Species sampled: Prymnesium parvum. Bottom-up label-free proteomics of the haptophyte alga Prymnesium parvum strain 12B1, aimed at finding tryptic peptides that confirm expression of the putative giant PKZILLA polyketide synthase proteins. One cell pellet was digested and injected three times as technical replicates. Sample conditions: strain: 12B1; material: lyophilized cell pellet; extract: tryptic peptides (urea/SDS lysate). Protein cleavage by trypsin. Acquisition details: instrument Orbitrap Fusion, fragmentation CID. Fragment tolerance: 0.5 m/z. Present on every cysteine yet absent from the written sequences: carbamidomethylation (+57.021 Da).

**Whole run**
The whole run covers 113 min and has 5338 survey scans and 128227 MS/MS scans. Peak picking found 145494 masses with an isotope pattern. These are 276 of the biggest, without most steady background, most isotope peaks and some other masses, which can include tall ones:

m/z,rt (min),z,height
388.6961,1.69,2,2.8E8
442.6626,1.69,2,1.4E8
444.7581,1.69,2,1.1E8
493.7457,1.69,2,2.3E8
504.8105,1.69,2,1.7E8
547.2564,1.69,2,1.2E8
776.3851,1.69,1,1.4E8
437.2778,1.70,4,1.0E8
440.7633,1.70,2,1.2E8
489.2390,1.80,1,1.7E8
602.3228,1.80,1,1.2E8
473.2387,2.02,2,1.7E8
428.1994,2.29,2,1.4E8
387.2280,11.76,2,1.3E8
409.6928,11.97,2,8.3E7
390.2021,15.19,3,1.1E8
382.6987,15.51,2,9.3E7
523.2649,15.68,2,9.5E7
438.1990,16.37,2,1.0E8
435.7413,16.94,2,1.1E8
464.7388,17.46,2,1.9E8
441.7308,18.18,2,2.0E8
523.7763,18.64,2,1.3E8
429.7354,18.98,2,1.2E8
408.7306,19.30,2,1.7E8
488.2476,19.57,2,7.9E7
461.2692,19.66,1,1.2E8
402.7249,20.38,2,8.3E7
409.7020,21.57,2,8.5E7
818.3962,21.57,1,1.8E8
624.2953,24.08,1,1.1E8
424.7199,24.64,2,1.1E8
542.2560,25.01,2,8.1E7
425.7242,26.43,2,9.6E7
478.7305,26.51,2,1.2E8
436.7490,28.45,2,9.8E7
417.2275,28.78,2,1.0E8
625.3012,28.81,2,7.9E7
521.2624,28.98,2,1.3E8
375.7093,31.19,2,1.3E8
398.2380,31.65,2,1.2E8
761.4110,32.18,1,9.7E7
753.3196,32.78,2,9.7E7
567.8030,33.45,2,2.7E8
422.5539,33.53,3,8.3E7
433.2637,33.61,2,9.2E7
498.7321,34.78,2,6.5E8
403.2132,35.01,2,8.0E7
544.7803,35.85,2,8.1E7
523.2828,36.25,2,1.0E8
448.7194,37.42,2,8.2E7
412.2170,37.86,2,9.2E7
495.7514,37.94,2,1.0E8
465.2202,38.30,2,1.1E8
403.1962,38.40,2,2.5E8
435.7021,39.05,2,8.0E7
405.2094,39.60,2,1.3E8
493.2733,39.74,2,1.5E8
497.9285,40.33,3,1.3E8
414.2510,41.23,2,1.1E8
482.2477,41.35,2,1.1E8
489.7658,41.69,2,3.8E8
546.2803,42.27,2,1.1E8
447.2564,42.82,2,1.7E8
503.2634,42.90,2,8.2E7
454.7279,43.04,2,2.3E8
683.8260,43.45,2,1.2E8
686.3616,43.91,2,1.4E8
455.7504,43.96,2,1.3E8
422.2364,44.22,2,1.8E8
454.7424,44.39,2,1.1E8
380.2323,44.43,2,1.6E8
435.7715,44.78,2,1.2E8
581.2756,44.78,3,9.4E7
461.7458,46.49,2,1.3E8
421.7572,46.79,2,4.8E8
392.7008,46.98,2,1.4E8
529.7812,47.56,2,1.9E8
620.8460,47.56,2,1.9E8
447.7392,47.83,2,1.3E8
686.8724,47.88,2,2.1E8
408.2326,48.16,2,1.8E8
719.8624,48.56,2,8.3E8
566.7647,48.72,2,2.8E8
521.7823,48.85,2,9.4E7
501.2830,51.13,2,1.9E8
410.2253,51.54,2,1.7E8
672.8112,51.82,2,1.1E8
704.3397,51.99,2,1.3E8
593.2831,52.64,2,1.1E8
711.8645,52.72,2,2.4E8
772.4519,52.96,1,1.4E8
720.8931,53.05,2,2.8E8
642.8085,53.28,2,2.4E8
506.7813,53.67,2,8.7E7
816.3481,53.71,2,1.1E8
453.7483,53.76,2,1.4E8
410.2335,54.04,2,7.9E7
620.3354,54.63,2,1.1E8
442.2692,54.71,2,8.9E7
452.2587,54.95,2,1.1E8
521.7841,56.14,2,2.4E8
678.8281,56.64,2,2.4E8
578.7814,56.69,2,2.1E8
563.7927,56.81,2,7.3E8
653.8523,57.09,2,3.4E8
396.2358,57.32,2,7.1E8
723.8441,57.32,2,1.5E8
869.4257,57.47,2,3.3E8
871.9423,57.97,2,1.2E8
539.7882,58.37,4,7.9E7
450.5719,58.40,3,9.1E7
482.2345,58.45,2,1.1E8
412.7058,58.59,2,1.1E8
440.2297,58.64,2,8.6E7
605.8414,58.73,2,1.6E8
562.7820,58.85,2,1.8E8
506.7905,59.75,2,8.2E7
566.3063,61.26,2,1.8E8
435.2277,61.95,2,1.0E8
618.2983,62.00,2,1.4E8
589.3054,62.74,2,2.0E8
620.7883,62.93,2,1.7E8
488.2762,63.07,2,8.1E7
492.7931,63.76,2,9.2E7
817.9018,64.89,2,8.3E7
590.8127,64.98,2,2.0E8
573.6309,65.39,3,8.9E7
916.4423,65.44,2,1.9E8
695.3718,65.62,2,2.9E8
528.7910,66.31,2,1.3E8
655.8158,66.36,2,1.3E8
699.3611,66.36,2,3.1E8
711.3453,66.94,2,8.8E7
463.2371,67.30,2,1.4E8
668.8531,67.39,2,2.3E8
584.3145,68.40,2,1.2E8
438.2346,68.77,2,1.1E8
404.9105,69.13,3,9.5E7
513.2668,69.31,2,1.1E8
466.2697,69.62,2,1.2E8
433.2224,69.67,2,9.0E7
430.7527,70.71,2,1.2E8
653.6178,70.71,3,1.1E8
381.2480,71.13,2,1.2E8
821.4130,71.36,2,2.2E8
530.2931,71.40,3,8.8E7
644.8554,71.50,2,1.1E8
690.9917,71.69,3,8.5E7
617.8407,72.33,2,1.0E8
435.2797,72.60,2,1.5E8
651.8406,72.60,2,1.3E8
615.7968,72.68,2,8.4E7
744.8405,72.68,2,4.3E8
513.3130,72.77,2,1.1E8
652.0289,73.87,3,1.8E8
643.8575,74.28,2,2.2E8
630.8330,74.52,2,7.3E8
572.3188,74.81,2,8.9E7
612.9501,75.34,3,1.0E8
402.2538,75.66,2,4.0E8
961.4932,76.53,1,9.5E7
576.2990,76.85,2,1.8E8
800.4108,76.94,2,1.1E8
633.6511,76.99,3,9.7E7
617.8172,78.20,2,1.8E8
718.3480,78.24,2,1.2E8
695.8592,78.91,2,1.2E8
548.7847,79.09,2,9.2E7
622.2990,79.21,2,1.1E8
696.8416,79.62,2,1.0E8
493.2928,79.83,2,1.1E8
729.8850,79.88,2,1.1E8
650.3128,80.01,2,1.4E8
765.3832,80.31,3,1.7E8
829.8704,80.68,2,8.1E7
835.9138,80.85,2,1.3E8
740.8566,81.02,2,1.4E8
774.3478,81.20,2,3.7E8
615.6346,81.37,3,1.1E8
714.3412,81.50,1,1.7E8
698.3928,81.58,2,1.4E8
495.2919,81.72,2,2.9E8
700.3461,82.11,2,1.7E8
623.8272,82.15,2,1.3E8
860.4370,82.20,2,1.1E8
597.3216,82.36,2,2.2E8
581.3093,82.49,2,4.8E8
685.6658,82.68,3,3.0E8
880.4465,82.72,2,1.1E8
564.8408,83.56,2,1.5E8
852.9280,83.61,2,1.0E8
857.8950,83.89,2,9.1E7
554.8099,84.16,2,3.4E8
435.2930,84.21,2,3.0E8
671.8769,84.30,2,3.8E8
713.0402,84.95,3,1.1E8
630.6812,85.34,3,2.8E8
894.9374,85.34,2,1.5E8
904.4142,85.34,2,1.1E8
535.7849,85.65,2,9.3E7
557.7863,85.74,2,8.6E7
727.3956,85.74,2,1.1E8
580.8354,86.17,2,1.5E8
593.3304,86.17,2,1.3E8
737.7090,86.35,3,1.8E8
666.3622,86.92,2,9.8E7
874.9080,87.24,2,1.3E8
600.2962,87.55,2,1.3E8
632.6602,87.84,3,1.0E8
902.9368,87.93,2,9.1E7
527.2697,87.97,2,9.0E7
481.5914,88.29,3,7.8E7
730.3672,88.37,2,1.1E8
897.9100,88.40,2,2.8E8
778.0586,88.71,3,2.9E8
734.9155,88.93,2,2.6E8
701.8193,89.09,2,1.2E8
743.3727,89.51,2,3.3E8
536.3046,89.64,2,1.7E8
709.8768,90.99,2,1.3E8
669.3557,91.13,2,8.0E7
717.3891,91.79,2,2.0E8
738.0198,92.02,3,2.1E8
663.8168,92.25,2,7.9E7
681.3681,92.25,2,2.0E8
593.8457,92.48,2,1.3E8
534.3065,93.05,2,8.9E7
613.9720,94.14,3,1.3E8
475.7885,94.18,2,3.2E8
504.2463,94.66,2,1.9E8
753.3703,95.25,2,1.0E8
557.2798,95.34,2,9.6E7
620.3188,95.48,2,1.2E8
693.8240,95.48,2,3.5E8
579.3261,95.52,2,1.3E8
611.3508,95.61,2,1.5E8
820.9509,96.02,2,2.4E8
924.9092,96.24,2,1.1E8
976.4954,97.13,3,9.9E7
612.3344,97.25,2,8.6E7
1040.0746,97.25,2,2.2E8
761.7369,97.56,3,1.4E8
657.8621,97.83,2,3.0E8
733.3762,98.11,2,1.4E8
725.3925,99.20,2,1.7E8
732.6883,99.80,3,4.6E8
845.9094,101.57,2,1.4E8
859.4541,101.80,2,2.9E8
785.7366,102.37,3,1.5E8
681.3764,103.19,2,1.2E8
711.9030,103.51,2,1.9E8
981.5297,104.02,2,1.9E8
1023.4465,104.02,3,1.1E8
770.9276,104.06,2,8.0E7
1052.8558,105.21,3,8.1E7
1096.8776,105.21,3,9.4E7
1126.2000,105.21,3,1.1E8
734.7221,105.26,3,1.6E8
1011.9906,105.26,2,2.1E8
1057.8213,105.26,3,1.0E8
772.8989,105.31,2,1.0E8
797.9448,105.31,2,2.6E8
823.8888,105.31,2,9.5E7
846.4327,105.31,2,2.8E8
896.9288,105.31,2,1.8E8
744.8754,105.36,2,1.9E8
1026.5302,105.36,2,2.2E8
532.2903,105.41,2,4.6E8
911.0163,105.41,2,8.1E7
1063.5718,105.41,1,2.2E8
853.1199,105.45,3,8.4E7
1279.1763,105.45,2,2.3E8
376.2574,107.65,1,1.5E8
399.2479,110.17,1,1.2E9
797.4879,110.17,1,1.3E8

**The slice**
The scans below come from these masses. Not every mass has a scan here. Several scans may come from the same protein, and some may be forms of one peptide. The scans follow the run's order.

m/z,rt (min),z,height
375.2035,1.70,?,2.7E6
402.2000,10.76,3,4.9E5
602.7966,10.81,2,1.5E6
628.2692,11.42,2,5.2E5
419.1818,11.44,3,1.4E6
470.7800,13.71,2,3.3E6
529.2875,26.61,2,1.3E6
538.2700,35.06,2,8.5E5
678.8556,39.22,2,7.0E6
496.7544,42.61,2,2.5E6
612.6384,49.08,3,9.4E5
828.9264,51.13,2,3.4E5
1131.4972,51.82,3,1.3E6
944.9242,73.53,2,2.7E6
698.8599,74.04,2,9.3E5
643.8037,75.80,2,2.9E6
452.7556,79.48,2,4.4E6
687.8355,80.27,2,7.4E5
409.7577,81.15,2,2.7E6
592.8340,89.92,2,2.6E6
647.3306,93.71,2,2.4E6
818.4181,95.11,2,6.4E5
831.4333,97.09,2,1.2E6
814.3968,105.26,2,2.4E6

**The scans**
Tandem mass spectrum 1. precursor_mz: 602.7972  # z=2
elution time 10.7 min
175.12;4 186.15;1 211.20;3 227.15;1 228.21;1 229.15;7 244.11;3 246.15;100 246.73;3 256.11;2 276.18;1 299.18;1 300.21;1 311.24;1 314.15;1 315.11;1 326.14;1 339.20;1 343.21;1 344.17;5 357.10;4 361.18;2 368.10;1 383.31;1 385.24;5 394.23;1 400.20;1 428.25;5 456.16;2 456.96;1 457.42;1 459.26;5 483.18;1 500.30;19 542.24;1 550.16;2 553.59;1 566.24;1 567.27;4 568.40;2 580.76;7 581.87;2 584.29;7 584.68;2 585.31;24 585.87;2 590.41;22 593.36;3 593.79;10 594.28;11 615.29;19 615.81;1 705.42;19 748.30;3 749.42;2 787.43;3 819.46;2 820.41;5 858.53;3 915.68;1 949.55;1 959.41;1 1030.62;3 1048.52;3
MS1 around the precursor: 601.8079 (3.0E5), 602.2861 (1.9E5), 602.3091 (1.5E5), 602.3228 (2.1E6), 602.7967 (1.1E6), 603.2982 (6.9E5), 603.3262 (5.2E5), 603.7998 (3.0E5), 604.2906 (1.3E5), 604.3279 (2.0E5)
Fragment ions:
| m/z | ion |
|---|---|
| 175.12 | y1 +R |
| 246.15 | y2 +A |
| 590.41 | y6 |
| 705.42 | y7 +D |
| 820.41 | y8 +D |
| 1048.52 | y10 +VE |
| 256.11 | b2 +RV |
| 385.24 | b3 +E |
| 500.30 | b4 +D |
| 615.29 | b5 +D |
| 787.43 | b7 +TA |
| 858.53 | b8 +A |
| 229.15 | y2-NH3 |
| 344.17 | y7-H2O 2+ |
| 593.79 | p-H2O 2+ |
Top candidate: RVEDDTAATAR, firm

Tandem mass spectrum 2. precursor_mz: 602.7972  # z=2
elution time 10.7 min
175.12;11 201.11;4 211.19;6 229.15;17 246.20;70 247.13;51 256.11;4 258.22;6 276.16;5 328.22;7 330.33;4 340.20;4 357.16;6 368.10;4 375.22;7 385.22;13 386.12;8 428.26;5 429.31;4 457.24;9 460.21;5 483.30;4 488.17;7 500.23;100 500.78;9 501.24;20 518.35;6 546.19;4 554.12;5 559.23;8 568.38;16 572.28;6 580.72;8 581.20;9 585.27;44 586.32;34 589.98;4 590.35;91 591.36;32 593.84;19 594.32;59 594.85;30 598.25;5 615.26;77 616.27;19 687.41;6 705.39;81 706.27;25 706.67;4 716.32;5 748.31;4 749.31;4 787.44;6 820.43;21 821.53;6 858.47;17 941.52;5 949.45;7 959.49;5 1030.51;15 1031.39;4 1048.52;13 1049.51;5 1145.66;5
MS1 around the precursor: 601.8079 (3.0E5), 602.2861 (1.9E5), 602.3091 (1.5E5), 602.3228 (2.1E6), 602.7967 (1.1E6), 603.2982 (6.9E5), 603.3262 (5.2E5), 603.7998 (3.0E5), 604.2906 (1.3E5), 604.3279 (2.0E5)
The same precursor as scan 1 and at about the same time. Shared peaks include that scan's b7, b8, y1, y2, y6, y7, y8 and y10.
Fragment ions:
| m/z | ion |
|---|---|
| 175.12 | y1 +R |
| 246.20 | y2 +A |
| 590.35 | y6 |
| 705.39 | y7 +D |
| 820.43 | y8 +D |
| 949.45 | y9 +E |
| 1048.52 | y10 +V |
| 256.11 | b2 +RV |
| 385.22 | b3 +E |
| 500.23 | b4 +D |
| 615.26 | b5 +D |
| 716.32 | b6 +T |
| 787.44 | b7 +A |
| 858.47 | b8 +A |
| 959.49 | b9 +T |
| 1030.51 | b10 +A |
| 229.15 | y2-NH3 |
| 572.28 | y6-H2O |
| 687.41 | y7-H2O |
| 483.30 | b4-NH3 |
| 598.25 | b5-NH3 |
| 941.52 | b9-H2O |
| 357.16 | a3 |
| 593.84 | p-H2O 2+ |
| 591.36 | y6 13C |
| 616.27 | b5 13C |
| 706.27 | y7 13C |
| 821.53 | y8 13C |
| 1031.39 | b10 13C |
| 1049.51 | y10 13C |
Top candidate: RVEDDTAATAR, firm

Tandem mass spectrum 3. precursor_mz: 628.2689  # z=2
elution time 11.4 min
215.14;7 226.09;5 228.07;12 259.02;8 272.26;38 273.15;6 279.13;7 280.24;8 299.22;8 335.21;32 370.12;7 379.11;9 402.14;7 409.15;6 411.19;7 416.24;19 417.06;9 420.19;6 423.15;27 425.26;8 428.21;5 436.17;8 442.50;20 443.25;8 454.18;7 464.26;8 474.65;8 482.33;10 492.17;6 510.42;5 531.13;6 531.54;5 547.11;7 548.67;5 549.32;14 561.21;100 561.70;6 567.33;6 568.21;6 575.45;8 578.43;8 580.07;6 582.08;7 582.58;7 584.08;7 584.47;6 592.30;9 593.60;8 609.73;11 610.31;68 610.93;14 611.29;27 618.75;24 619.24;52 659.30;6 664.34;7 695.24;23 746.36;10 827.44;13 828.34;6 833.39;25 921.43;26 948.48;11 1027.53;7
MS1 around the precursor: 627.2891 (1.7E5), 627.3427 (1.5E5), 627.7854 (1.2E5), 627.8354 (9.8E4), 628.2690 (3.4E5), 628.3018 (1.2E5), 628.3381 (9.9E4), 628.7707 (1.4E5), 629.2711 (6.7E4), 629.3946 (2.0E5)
Fragment ions:
| m/z | ion |
|---|---|
| 335.21 | y2 +CR |
| 464.26 | y3 +E |
| 561.21 | y4 +P |
| 746.36 | y6 +GK |
| 833.39 | y7 +S |
| 948.48 | y8 +D |
| 474.65 | y8 2+ |
| 423.15 | b4 |
| 567.33 | b6 +SG |
| 695.24 | b7 +K |
| 921.43 | b9 +PE |
| 492.17 | b5-H2O |
| 280.24 | a3 |
| 619.24 | p-H2O 2+ |
Top candidate: SGYDSGKPECR, firm

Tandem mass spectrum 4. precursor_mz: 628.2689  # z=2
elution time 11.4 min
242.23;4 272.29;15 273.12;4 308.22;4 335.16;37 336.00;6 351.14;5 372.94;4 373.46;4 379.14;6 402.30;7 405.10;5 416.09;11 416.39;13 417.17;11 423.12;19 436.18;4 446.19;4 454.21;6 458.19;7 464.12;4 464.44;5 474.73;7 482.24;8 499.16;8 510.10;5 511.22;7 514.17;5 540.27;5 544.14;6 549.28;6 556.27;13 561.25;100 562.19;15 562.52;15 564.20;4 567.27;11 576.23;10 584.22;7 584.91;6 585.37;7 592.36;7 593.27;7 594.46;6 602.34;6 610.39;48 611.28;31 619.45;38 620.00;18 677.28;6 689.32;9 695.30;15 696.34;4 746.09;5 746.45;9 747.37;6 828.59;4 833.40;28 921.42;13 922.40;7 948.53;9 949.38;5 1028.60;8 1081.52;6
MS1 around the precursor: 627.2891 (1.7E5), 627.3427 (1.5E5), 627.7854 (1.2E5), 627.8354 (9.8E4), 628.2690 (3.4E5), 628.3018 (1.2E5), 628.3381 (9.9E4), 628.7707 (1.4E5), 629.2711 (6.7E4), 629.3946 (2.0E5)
The same precursor as scan 3 and at about the same time. The peaks in common include scan 3's b9, y2, y3, y4, y6, y7, y8 and y8 2+.
Fragment ions:
| m/z | ion |
|---|---|
| 335.16 | y2 +CR |
| 464.12 | y3 +E |
| 561.25 | y4 +P |
| 689.32 | y5 +K |
| 746.45 | y6 +G |
| 833.40 | y7 +S |
| 948.53 | y8 +D |
| 474.73 | y8 2+ |
| 556.27 | y9 2+ +Y |
| 308.22 | b3 +SGY |
| 423.12 | b4 +D |
| 510.10 | b5 +S |
| 567.27 | b6 +G |
| 695.30 | b7 +K |
| 921.42 | b9 +PE |
| 1081.52 | b10 +C |
| 446.19 | y3-H2O |
| 544.14 | y4-NH3 |
| 405.10 | b4-H2O |
| 549.28 | b6-H2O |
| 677.28 | b7-H2O |
| 482.24 | a5 |
| 619.45 | p-H2O 2+ |
| 562.19 | y4 13C |
| 696.34 | b7 13C |
| 922.40 | b9 13C |
| 949.38 | y8 13C |
Top candidate: SGYDSGKPECR, firm

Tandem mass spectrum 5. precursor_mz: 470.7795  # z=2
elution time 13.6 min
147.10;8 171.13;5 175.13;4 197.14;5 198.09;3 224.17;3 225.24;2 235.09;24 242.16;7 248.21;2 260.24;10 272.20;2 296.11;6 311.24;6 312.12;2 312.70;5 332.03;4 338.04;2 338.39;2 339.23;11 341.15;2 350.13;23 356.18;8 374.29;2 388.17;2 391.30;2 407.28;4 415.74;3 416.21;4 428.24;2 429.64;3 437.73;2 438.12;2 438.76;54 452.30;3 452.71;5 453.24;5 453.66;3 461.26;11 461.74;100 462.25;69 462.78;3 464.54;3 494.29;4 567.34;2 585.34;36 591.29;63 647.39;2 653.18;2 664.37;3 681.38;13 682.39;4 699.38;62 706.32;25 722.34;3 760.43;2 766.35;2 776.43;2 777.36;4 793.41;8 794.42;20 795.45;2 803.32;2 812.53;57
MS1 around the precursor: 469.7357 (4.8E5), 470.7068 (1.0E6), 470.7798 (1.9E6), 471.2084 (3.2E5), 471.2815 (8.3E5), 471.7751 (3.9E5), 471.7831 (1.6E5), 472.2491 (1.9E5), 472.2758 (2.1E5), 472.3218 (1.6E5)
Fragment ions:
| m/z | ion |
|---|---|
| 147.10 | y1 +K |
| 260.24 | y2 +L |
| 374.29 | y3 +N |
| 585.34 | y5 +PN |
| 699.38 | y6 +N |
| 350.13 | y6 2+ |
| 812.53 | y7 +L |
| 453.24 | b4 |
| 567.34 | b5 +N |
| 681.38 | b6 +N |
| 794.42 | b7 +L |
| 224.17 | b2-H2O |
| 339.23 | b3-NH3 |
| 664.37 | b6-NH3 |
| 776.43 | b7-H2O |
| 777.36 | b7-NH3 |
| 461.74 | p-H2O 2+ |
Top candidate: KLNPNNLK, firm

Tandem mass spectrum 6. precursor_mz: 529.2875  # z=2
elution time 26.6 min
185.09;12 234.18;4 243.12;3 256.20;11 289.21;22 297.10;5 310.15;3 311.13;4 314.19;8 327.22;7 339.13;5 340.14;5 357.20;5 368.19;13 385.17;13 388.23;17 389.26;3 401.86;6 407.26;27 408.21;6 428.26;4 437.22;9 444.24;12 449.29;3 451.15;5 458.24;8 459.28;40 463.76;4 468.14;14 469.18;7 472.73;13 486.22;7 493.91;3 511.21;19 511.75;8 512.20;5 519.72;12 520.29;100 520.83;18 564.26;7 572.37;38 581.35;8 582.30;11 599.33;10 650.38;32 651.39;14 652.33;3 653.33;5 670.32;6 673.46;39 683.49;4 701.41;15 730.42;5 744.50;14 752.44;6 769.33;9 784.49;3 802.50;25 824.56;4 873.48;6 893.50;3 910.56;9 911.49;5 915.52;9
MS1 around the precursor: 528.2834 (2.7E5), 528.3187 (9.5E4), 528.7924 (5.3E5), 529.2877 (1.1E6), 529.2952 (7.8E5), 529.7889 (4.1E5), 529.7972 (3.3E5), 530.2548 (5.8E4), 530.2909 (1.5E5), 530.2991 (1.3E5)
Fragment ions:
| m/z | ion |
|---|---|
| 289.21 | y2 +NR |
| 388.23 | y3 +V |
| 459.28 | y4 +A |
| 572.37 | y5 +I |
| 673.46 | y6 +T |
| 744.50 | y7 +A |
| 915.52 | y9 +GN |
| 493.91 | y10 2+ +A |
| 314.19 | b4 |
| 385.17 | b5 +A |
| 486.22 | b6 +T |
| 599.33 | b7 +I |
| 670.32 | b8 +A |
| 769.33 | b9 +V |
| 297.10 | b4-NH3 |
| 368.19 | b5-NH3 |
| 468.14 | b6-H2O |
| 581.35 | b7-H2O |
| 582.30 | b7-NH3 |
| 653.33 | b8-NH3 |
| 752.44 | b9-NH3 |
| 357.20 | a5 |
| 520.29 | p-H2O 2+ |
| 389.26 | y3 13C |
Top candidate: AAGNATIAVNR, firm

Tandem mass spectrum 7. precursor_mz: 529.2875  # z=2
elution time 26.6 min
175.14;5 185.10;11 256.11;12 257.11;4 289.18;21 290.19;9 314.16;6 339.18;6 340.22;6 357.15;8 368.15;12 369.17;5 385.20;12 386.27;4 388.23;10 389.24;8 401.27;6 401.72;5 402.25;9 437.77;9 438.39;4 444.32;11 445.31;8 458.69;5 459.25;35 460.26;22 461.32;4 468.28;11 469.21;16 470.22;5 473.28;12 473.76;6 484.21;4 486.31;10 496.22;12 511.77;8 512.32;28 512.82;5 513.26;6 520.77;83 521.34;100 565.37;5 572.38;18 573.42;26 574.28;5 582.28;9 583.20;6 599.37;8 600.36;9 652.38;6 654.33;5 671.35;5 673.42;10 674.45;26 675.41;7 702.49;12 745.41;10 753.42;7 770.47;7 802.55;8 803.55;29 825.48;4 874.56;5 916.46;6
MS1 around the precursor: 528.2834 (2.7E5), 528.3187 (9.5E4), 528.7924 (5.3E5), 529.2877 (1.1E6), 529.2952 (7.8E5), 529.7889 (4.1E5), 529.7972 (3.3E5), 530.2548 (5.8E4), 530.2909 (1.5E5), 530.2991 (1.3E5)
Same precursor as scan 6 and at about the same time. The peaks in common include that scan's b5, b6, b7, y2, y3, y4, y5 and y6.
Fragment ions:
| m/z | ion |
|---|---|
| 175.14 | y1 +R |
| 289.18 | y2 +N |
| 388.23 | y3 +V |
| 459.25 | y4 +A |
| 572.38 | y5 +I |
| 673.42 | y6 +T |
| 314.16 | b4 |
| 385.20 | b5 +A |
| 486.31 | b6 +T |
| 599.37 | b7 +I |
| 368.15 | b5-NH3 |
| 468.28 | b6-H2O |
| 469.21 | b6-NH3 |
| 582.28 | b7-NH3 |
| 652.38 | b8-H2O |
| 520.77 | p-H2O 2+ |
| 386.27 | b5 13C |
| 470.22 | b6-NH3 13C |
Top candidate: AAGNATIAVNR, firm

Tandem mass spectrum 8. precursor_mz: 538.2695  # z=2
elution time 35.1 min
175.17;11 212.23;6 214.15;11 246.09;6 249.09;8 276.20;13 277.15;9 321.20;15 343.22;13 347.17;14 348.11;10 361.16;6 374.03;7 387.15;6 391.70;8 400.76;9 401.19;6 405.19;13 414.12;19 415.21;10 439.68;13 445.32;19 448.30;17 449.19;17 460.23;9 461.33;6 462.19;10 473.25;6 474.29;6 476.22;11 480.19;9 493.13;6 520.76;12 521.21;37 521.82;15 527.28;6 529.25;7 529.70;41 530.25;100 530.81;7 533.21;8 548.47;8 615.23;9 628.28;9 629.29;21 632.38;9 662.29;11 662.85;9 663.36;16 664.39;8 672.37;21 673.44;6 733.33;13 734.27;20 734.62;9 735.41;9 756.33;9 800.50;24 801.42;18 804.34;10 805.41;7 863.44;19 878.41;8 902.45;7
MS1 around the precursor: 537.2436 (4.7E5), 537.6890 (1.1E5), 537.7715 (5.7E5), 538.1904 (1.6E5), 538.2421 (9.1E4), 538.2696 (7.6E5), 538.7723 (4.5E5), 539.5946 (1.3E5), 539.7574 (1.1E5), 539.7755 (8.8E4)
Fragment ions:
| m/z | ion |
|---|---|
| 175.17 | y1 +R |
| 276.20 | y2 +T |
| 347.17 | y3 +A |
| 448.30 | y4 +T |
| 662.29 | y6 +DV |
| 733.33 | y7 +A |
| 214.15 | b3 +GGV |
| 343.22 | b4 +E |
| 414.12 | b5 +A |
| 628.28 | b7 +DV |
| 800.50 | b9 +TA |
| 529.70 | p-H2O 2+ |
Top candidate: GGVEADVTATR, firm

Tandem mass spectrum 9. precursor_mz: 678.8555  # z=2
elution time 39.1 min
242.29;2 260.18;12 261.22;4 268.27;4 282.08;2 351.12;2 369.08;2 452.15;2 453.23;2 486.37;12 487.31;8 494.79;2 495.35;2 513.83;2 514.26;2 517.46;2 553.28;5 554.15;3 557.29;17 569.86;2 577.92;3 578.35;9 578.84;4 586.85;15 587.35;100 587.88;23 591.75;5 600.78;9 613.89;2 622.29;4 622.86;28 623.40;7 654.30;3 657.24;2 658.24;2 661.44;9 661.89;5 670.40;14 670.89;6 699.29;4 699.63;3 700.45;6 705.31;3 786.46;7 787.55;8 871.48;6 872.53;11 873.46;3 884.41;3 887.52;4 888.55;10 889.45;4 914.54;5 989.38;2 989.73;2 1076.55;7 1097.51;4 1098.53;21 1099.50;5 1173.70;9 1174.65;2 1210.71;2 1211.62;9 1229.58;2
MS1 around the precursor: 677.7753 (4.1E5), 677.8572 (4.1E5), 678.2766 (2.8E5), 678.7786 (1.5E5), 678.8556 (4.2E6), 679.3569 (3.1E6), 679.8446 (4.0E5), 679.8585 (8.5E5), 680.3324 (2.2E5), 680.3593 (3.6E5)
Fragment ions:
| m/z | ion |
|---|---|
| 260.18 | y2 +LK |
| 486.37 | y4 +PE |
| 699.29 | y6 +GR |
| 786.46 | y7 +S |
| 887.52 | y8 +T |
| 494.79 | y9 2+ +T |
| 586.85 | y11 2+ +PS |
| 282.08 | b3 +[+42.0106]-AAP |
| 369.08 | b4 +S |
| 658.24 | b7 +TTS |
| 871.48 | b9 +GR |
| 1097.51 | b11 +PE |
| 1210.71 | b12 +L |
| 242.29 | y2-H2O |
| 351.12 | b4-H2O |
| 452.15 | b5-H2O |
| 553.28 | b6-H2O |
Top candidate: [+42.0106]-AAPSTTSGRPELK, firm

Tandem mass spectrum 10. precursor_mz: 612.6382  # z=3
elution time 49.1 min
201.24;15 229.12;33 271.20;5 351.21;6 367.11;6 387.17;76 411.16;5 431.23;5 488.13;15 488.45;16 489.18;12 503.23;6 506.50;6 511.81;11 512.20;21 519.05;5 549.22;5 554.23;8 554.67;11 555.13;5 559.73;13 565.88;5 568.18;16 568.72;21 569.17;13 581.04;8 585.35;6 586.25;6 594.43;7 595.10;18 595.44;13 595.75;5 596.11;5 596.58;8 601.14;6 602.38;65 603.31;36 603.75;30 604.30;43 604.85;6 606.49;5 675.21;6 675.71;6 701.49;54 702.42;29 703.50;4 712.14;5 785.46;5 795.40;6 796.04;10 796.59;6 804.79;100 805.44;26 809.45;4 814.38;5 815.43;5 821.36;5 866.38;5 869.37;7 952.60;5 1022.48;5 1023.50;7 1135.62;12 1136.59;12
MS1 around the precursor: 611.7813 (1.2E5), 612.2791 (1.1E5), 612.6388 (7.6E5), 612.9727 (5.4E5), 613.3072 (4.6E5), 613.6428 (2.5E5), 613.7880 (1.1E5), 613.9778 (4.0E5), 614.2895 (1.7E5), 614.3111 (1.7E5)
Fragment ions:
| m/z | ion |
|---|---|
| 431.23 | y4 |
| 488.45 | y5 +G |
| 602.38 | y6 +N |
| 701.49 | y7 +V |
| 804.79 | y15 2+ |
| 229.12 | b2 +VE |
| 1022.48 | b9 |
| 512.20 | b9 2+ |
| 1135.62 | b10 +I |
| 568.72 | b10 2+ |
| 585.35 | y6-NH3 |
| 201.24 | a2 |
| 702.42 | y7 13C |
Top candidate: VEYDKGQSDIVNGGNIK, firm

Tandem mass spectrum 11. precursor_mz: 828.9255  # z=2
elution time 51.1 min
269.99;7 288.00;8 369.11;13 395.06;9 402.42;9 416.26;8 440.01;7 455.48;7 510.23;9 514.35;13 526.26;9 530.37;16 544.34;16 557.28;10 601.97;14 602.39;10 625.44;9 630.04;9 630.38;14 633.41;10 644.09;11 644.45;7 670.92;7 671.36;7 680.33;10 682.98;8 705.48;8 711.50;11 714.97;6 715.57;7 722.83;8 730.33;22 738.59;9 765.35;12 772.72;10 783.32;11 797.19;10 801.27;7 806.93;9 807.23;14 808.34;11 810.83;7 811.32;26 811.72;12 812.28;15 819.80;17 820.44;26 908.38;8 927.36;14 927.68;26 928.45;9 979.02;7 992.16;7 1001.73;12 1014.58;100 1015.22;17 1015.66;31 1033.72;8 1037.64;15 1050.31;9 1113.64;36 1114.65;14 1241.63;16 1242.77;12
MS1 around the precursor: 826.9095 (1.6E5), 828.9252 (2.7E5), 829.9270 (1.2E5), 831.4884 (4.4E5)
Fragment ions:
| m/z | ion |
|---|---|
| 402.42 | y3 +VRK |
| 602.39 | y5 +AE |
| 927.68 | y8 +PEV |
| 1014.58 | y9 +S |
| 1113.64 | y10 +V |
| 557.28 | y10 2+ |
| 1241.63 | y11 +Q |
| 288.00 | b3 +[+42.0106]-SSA |
| 416.26 | b4 +Q |
| 544.34 | b5 +Q |
| 730.33 | b7 +VS |
| 514.35 | y4-NH3 |
| 455.48 | y8-H2O 2+ |
| 269.99 | b3-H2O |
| 526.26 | b5-H2O |
| 625.44 | b6-H2O |
| 819.80 | p-H2O 2+ |
| 1114.65 | y10 13C |
| 1242.77 | y11 13C |
Top candidate: [+42.0106]-SSAQQVSPEVAEVRK, firm

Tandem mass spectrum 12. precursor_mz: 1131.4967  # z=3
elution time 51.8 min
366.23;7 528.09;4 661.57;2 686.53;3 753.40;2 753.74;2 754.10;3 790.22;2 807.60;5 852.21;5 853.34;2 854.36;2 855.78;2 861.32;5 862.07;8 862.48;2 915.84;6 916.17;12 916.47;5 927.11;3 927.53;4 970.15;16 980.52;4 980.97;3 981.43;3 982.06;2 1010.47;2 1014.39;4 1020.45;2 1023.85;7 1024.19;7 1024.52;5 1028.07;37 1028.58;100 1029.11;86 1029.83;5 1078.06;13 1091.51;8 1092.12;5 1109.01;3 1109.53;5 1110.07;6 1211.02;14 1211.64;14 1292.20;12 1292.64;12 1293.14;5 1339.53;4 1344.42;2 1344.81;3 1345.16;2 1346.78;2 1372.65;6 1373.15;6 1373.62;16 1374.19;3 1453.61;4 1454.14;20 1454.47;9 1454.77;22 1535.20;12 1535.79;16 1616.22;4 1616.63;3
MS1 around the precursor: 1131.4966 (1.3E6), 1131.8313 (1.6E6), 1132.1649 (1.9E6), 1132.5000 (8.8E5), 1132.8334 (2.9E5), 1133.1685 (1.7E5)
Fragment ions: none made
Top candidate: unknown

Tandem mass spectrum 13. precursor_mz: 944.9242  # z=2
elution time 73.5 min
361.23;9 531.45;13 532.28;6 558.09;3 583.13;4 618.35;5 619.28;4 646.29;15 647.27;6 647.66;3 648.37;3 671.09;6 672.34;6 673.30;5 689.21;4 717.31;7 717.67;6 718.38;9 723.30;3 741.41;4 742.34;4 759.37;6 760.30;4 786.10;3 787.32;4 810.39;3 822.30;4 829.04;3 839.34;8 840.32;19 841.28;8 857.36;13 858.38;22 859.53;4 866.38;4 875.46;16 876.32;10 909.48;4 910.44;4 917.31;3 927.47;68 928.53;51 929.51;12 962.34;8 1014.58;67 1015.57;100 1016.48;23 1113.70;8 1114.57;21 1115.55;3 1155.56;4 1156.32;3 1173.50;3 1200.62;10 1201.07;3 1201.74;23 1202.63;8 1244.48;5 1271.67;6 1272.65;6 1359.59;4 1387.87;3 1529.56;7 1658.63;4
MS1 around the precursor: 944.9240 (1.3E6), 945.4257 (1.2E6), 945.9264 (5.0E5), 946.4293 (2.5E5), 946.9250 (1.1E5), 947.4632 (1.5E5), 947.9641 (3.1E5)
Fragment ions:
| m/z | ion |
|---|---|
| 361.23 | y3 +EGR |
| 531.45 | y5 +GI |
| 646.29 | y6 +D |
| 717.31 | y7 +A |
| 927.47 | y9 +PL |
| 1014.58 | y10 +S |
| 1113.70 | y11 +V |
| 1200.62 | y12 +S |
| 1271.67 | y13 +A |
| 618.35 | b6 |
| 689.21 | b7 +A |
| 875.46 | b9 +SV |
| 962.34 | b10 +S |
| 909.48 | y9-H2O |
| 910.44 | y9-NH3 |
| 759.37 | b8-NH3 |
| 857.36 | b9-H2O |
| 858.38 | b9-NH3 |
| 1155.56 | b12-NH3 |
| 647.27 | y6 13C |
| 859.53 | b9-NH3 13C |
| 876.32 | b9 13C |
| 928.53 | y9 13C |
| 1272.65 | y13 13C |
Top candidate: SADDNDASVSPLADGIEGR, firm

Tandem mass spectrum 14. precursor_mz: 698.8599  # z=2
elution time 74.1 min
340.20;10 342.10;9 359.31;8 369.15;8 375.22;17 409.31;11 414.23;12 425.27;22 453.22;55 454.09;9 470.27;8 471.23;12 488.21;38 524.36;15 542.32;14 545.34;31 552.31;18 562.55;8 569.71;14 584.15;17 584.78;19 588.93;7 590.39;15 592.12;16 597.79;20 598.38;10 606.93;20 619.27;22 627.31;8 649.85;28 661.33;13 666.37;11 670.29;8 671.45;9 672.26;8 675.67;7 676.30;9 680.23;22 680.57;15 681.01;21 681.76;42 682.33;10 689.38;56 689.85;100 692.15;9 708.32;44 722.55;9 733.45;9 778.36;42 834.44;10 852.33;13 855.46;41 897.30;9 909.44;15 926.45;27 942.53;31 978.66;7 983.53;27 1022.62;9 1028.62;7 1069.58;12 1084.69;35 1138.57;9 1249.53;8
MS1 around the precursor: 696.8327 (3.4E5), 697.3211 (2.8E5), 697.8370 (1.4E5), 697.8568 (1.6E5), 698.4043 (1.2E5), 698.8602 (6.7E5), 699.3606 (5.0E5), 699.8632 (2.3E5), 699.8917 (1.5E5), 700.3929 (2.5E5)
Fragment ions:
| m/z | ion |
|---|---|
| 375.22 | y3 +EAR |
| 488.21 | y4 +I |
| 545.34 | y5 +G |
| 708.32 | y6 +Y |
| 855.46 | y7 +F |
| 926.45 | y8 +A |
| 983.53 | y9 +G |
| 1084.69 | y10 +T |
| 606.93 | y11 2+ +Q |
| 414.23 | b4 |
| 471.23 | b5 +G |
| 542.32 | b6 +A |
| 689.38 | b7 +F |
| 852.33 | b8 +Y |
| 909.44 | b9 +G |
| 1022.62 | b10 +I |
| 470.27 | y4-H2O |
| 453.22 | b5-H2O |
| 524.36 | b6-H2O |
| 671.45 | b7-H2O |
| 834.44 | b8-H2O |
| 689.85 | p-H2O 2+ |
| 454.09 | b5-H2O 13C |
Top candidate: LAQTGAFYGIEAR, firm

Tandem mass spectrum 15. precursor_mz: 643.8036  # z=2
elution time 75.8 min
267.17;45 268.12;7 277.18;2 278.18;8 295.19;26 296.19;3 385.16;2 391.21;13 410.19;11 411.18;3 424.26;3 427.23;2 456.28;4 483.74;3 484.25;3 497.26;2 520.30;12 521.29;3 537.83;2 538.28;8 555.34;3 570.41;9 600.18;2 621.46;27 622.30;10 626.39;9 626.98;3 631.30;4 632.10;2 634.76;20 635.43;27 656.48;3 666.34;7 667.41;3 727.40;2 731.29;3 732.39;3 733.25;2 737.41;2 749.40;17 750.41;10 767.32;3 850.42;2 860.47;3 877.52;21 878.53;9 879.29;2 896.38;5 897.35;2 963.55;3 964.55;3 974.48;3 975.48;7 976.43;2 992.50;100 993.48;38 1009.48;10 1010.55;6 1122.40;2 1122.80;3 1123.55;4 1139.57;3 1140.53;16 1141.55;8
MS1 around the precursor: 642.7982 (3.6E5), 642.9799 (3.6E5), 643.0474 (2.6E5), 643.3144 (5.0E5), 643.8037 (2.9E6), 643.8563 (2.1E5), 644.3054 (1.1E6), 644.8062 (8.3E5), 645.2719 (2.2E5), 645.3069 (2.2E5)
Fragment ions:
| m/z | ion |
|---|---|
| 278.18 | y2 +MK |
| 391.21 | y3 +L |
| 520.30 | y4 +E |
| 621.46 | y5 +T |
| 749.40 | y6 +Q |
| 877.52 | y7 +Q |
| 992.50 | y8 +D |
| 1139.57 | y9 +F |
| 570.41 | y9 2+ |
| 295.19 | b2 +FF |
| 410.19 | b3 +D |
| 538.28 | b4 +Q |
| 666.34 | b5 +Q |
| 767.32 | b6 +T |
| 896.38 | b7 +E |
| 1009.48 | b8 +L |
| 1140.53 | b9 +M |
| 732.39 | y6-NH3 |
| 860.47 | y7-NH3 |
| 974.48 | y8-H2O |
| 975.48 | y8-NH3 |
| 277.18 | b2-H2O |
| 1123.55 | b9-NH3 |
| 267.17 | a2 |
| 634.76 | p-H2O 2+ |
| 411.18 | b3 13C |
| 622.30 | y5 13C |
| 667.41 | b5 13C |
| 750.41 | y6 13C |
| 878.53 | y7 13C |
| 897.35 | b7 13C |
| 976.43 | y8-NH3 13C |
| 993.48 | y8 13C |
| 1010.55 | b8 13C |
| 1141.55 | b9 13C |
Top candidate: FFDQQTELMK, firm

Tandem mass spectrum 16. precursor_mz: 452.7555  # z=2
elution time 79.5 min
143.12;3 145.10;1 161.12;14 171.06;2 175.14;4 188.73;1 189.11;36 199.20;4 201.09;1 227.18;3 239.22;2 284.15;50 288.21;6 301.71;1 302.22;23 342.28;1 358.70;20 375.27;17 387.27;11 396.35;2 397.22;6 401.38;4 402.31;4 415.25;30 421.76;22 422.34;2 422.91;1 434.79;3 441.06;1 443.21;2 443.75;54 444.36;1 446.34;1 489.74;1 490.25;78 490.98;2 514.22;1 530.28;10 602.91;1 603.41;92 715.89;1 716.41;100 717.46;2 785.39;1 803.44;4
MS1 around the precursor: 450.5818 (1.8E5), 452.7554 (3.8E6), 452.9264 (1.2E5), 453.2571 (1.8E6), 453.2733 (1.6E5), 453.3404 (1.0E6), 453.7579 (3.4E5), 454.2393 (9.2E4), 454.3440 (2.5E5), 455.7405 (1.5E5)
Fragment ions:
| m/z | ion |
|---|---|
| 175.14 | y1 +R |
| 288.21 | y2 +L |
| 375.27 | y3 +S |
| 490.25 | y4 +D |
| 603.41 | y5 +L |
| 716.41 | y6 +L |
| 358.70 | y6 2+ |
| 803.44 | y7 +S |
| 189.11 | b2 +TS |
| 302.22 | b3 +L |
| 415.25 | b4 +L |
| 530.28 | b5 +D |
| 284.15 | b3-H2O |
| 397.22 | b4-H2O |
| 161.12 | a2 |
| 387.27 | a4 |
| 443.75 | p-H2O 2+ |
| 717.46 | y6 13C |
Top candidate: TSLLDSLR, firm

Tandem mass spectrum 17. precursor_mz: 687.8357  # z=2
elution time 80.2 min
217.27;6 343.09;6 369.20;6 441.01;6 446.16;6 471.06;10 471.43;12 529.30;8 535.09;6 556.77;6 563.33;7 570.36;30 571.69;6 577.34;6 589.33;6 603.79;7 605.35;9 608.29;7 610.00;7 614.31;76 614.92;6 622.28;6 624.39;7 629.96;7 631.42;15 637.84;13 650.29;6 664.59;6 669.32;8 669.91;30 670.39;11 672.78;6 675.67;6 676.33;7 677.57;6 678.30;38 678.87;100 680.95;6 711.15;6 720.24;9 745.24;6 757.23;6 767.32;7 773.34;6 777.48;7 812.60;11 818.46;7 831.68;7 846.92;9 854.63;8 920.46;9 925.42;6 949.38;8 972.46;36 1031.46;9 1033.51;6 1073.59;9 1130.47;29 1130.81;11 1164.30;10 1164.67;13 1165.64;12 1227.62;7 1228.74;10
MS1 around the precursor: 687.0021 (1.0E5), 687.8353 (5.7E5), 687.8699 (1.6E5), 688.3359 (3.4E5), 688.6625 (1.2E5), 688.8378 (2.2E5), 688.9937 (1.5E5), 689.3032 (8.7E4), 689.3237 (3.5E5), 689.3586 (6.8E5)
Fragment ions: none made
Top candidate: no reliable match

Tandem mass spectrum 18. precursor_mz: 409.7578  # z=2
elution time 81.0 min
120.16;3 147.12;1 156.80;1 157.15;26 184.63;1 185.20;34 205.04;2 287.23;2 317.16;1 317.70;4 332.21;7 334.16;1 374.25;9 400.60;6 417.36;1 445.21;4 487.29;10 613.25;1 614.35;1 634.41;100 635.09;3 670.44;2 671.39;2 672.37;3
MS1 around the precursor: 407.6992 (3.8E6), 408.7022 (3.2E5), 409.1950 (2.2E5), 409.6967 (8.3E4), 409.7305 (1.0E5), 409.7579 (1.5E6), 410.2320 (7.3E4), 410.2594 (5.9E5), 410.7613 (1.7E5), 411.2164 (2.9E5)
Fragment ions:
| m/z | ion |
|---|---|
| 147.12 | y1 +K |
| 374.25 | y4 +GGL |
| 487.29 | y5 +L |
| 634.41 | y6 +F |
| 317.70 | y6 2+ |
| 185.20 | b2 +AL |
| 332.21 | b3 +F |
| 445.21 | b4 +L |
| 672.37 | b7 +GGL |
| 157.15 | a2 |
| 120.16 | imm. F |
Top candidate: ALFLGGLK, firm

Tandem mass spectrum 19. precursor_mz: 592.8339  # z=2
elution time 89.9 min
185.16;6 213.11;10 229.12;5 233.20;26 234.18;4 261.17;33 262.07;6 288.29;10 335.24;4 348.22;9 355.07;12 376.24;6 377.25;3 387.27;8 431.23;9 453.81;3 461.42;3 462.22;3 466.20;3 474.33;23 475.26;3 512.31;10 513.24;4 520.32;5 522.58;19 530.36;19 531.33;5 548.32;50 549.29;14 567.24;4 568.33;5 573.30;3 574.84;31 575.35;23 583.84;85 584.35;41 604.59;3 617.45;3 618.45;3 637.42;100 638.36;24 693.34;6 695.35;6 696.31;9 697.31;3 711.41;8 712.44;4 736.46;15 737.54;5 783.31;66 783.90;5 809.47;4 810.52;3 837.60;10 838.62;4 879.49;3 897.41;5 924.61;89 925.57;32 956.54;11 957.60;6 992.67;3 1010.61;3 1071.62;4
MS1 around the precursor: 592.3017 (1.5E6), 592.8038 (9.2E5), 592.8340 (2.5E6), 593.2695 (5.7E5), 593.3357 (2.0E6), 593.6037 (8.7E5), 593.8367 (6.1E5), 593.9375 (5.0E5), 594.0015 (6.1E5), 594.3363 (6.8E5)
Fragment ions:
| m/z | ion |
|---|---|
| 288.29 | y2 +LR |
| 387.27 | y3 +V |
| 474.33 | y4 +S |
| 637.42 | y5 +Y |
| 736.46 | y6 +V |
| 837.60 | y7 +T |
| 924.61 | y8 +S |
| 1071.62 | y9 +F |
| 261.17 | b2 +IF |
| 348.22 | b3 +S |
| 548.32 | b5 +TV |
| 711.41 | b6 +Y |
| 897.41 | b8 +SV |
| 1010.61 | b9 +L |
| 431.23 | b4-H2O |
| 530.36 | b5-H2O |
| 693.34 | b6-H2O |
| 879.49 | b8-H2O |
| 992.67 | b9-H2O |
| 233.20 | a2 |
| 520.32 | a5 |
| 583.84 | p-H2O 2+ |
| 475.26 | y4 13C |
| 531.33 | b5-H2O 13C |
| 549.29 | b5 13C |
| 638.36 | y5 13C |
| 712.44 | b6 13C |
| 737.54 | y6 13C |
| 838.62 | y7 13C |
| 925.57 | y8 13C |
Top candidate: IFSTVYSVLR, firm

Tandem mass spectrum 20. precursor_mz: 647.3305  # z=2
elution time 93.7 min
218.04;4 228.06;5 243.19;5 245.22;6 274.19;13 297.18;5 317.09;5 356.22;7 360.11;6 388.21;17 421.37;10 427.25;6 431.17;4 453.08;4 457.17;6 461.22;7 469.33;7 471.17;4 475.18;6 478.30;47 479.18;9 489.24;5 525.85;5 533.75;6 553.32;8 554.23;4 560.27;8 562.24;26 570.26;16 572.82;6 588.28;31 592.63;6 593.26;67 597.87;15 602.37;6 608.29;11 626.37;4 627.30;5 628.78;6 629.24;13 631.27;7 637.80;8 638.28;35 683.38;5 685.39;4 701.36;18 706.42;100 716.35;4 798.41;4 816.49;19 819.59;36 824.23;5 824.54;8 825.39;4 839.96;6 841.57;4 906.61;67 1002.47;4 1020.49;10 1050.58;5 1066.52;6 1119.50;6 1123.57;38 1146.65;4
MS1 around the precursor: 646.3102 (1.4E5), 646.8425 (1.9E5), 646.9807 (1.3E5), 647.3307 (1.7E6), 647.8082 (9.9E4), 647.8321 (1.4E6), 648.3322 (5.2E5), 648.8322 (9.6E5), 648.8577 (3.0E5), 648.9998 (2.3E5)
Fragment ions:
| m/z | ion |
|---|---|
| 274.19 | y2 +VR |
| 421.37 | y3 +F |
| 478.30 | y4 +G |
| 593.26 | y5 +D |
| 706.42 | y6 +L |
| 819.59 | y7 +I |
| 906.61 | y8 +S |
| 1066.52 | y9 +C |
| 533.75 | y9 2+ |
| 1123.57 | y10 +G |
| 562.24 | y10 2+ |
| 597.87 | y11 2+ +A |
| 228.06 | b3 +VAG |
| 388.21 | b4 +C |
| 475.18 | b5 +S |
| 588.28 | b6 +I |
| 701.36 | b7 +L |
| 816.49 | b8 +D |
| 1020.49 | b10 +GF |
| 1119.50 | b11 +V |
| 461.22 | y4-NH3 |
| 553.32 | y10-H2O 2+ |
| 457.17 | b5-H2O |
| 570.26 | b6-H2O |
| 683.38 | b7-H2O |
| 798.41 | b8-H2O |
| 1002.47 | b10-H2O |
| 360.11 | a4 |
| 560.27 | a6 |
| 638.28 | p-H2O 2+ |
| 479.18 | y4 13C |
Top candidate: VAGCSILDGFVR, firm

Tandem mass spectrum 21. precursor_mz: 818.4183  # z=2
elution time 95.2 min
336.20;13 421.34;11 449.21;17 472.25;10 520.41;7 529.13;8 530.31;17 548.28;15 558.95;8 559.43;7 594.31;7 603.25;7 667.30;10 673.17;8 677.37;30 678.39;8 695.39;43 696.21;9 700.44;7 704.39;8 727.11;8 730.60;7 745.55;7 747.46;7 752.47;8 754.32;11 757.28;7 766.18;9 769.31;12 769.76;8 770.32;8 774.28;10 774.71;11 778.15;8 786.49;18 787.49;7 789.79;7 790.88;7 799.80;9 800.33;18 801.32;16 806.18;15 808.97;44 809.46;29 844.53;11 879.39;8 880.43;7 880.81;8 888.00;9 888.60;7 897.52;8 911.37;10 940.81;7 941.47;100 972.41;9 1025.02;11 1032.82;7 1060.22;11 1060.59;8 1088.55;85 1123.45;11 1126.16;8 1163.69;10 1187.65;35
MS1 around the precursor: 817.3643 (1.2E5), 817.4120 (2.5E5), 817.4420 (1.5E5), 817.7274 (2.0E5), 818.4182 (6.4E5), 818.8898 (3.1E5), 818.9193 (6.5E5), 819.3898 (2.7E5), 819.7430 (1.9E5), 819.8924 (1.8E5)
Fragment ions:
| m/z | ion |
|---|---|
| 757.28 | y7 |
| 844.53 | y8 +S |
| 941.47 | y9 +P |
| 1088.55 | y10 +F |
| 1187.65 | y11 +V |
| 594.31 | y11 2+ |
| 336.20 | b3 +TYA |
| 449.21 | b4 +I |
| 548.28 | b5 +V |
| 695.39 | b6 +F |
| 879.39 | b8 +PS |
| 1123.45 | b10 +DE |
| 530.31 | b5-H2O |
| 677.37 | b6-H2O |
| 421.34 | a4 |
| 520.41 | a5 |
| 667.30 | a6 |
| 808.97 | p-H2O 2+ |
| 678.39 | b6-H2O 13C |
| 696.21 | b6 13C |
Top candidate: TYAIVFPSDEPLAGR, firm

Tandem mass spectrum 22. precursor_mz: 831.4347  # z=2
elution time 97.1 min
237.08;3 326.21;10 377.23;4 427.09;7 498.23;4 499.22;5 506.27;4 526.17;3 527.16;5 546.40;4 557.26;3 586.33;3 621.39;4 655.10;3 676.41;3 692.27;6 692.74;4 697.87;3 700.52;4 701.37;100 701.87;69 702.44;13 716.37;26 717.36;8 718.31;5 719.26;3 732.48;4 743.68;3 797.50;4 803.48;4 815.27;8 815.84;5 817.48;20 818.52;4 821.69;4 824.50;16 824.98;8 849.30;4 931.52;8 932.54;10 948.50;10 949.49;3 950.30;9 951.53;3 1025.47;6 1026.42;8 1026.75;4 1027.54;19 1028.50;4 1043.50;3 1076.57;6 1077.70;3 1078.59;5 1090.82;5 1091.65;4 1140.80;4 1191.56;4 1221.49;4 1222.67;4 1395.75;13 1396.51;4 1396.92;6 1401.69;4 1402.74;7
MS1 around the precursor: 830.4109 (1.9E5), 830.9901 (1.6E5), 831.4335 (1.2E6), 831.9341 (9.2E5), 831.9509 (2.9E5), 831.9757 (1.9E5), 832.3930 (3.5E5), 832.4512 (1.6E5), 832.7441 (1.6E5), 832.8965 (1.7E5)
Fragment ions: none made
Top candidate: no reliable match

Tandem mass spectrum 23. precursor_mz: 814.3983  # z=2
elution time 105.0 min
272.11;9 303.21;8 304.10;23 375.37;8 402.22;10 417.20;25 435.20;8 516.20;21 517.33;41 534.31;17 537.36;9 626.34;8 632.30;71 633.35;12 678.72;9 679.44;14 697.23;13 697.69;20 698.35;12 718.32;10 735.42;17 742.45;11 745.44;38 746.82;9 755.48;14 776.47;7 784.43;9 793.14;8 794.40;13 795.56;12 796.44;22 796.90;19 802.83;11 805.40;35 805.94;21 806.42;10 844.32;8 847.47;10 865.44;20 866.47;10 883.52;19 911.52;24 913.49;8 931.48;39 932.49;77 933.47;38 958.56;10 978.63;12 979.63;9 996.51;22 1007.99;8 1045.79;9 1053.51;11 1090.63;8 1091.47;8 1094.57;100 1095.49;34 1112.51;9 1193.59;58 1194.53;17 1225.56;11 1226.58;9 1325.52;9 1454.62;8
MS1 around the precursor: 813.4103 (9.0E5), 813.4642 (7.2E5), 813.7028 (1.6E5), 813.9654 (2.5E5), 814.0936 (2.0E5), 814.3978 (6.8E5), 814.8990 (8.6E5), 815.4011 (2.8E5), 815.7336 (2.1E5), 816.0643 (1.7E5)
Fragment ions:
| m/z | ion |
|---|---|
| 303.21 | y2 +QR |
| 402.22 | y3 +V |
| 517.33 | y4 +D |
| 632.30 | y5 +D |
| 745.44 | y6 +I |
| 931.48 | y8 +DA |
| 1094.57 | y9 +Y |
| 1193.59 | y10 +V |
| 435.20 | b4 |
| 534.31 | b5 +V |
| 883.52 | b8 +YDA |
| 996.51 | b9 +I |
| 913.49 | y8-H2O |
| 304.10 | b3-H2O |
| 417.20 | b4-H2O |
| 679.44 | b6-H2O |
| 794.40 | b7-H2O |
| 865.44 | b8-H2O |
| 978.63 | b9-H2O |
| 784.43 | a7 |
| 805.40 | p-H2O 2+ |
| 633.35 | y5 13C |
| 866.47 | b8-H2O 13C |
| 979.63 | b9-H2O 13C |
| 1095.49 | y9 13C |
| 1194.53 | y10 13C |
Top candidate: SFSIVYDAIDDVQR, firm

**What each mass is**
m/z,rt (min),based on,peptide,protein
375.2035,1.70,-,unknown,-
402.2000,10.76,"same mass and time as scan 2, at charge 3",RVEDDTAATAR,"Translation initiation factor IF-2, chloroplastic (A0AB34IRM9)"
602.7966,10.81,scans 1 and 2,RVEDDTAATAR,"Translation initiation factor IF-2, chloroplastic (A0AB34IRM9)"
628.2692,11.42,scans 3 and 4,SGYDSGKPECR,C3H1-type domain-containing protein (A0AB34JPR5)
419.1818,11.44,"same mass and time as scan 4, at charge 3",SGYDSGKPECR,C3H1-type domain-containing protein (A0AB34JPR5)
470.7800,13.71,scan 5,KLNPNNLK,Solute carrier family 35 member B1 (A0AB34JX87)
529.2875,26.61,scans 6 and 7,AAGNATIAVNR,Protein kinase domain-containing protein (A0AB34JT94)
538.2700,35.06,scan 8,GGVEADVTATR,Dimethylglycine dehydrogenase (A0AB34IIU9)
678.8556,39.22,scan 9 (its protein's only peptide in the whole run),[+42.0106]-AAPSTTSGRPELK,MICOS complex subunit MIC10 (A0AB34JSK5) (rests on one peptide)
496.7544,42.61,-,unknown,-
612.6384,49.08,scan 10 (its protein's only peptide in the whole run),VEYDKGQSDIVNGGNIK,Uncharacterized protein (A0AB34KD37) (rests on one peptide)
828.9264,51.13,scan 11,[+42.0106]-SSAQQVSPEVAEVRK,Protein kinase domain-containing protein (A0AB34JT94)
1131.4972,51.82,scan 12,unknown,-
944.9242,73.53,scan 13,SADDNDASVSPLADGIEGR,"Translation initiation factor IF-2, chloroplastic (A0AB34IRM9)"
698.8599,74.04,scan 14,LAQTGAFYGIEAR,Dimethylglycine dehydrogenase (A0AB34IIU9)
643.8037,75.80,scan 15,FFDQQTELMK,Protein kinase domain-containing protein (A0AB34JT94)
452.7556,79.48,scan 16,TSLLDSLR,"Translation initiation factor IF-2, chloroplastic (A0AB34IRM9)"
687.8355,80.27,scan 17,unknown,-
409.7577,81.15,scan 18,ALFLGGLK,"Translation initiation factor IF-2, chloroplastic (A0AB34IRM9)"
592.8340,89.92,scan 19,IFSTVYSVLR,Solute carrier family 35 member B1 (A0AB34JX87)
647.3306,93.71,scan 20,VAGCSILDGFVR,"Translation initiation factor IF-2, chloroplastic (A0AB34IRM9)"
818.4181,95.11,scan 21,TYAIVFPSDEPLAGR,Dimethylglycine dehydrogenase (A0AB34IIU9)
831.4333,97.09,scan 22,unknown,-
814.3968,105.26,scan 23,SFSIVYDAIDDVQR,"Translation initiation factor IF-2, chloroplastic (A0AB34IRM9)"

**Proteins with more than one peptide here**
- Scans 1, 2, 13, 16, 18, 20 and 23: 6 peptides of Translation initiation factor IF-2, chloroplastic (AB1Y20_008484, A0AB34IRM9). These scans cover residues 106-124, 164-174, 300-307, 577-584, 675-688 and 723-734 of its 810 residues.
- Scans 5 and 19: 2 peptides of Solute carrier family 35 member B1 (AB1Y20_015239, A0AB34JX87). These scans cover residues 190-197 and 279-288 of its 347 residues.
- Scans 6, 7, 11 and 15: 3 peptides of Protein kinase domain-containing protein (AB1Y20_019018, A0AB34JT94). These scans cover residues 2-16, 167-176 and 305-315 of its 322 residues.
- Scans 8, 14 and 21: 3 peptides of Dimethylglycine dehydrogenase (AB1Y20_013648, A0AB34IIU9). These scans cover residues 146-158, 451-465 and 615-625 of its 932 residues.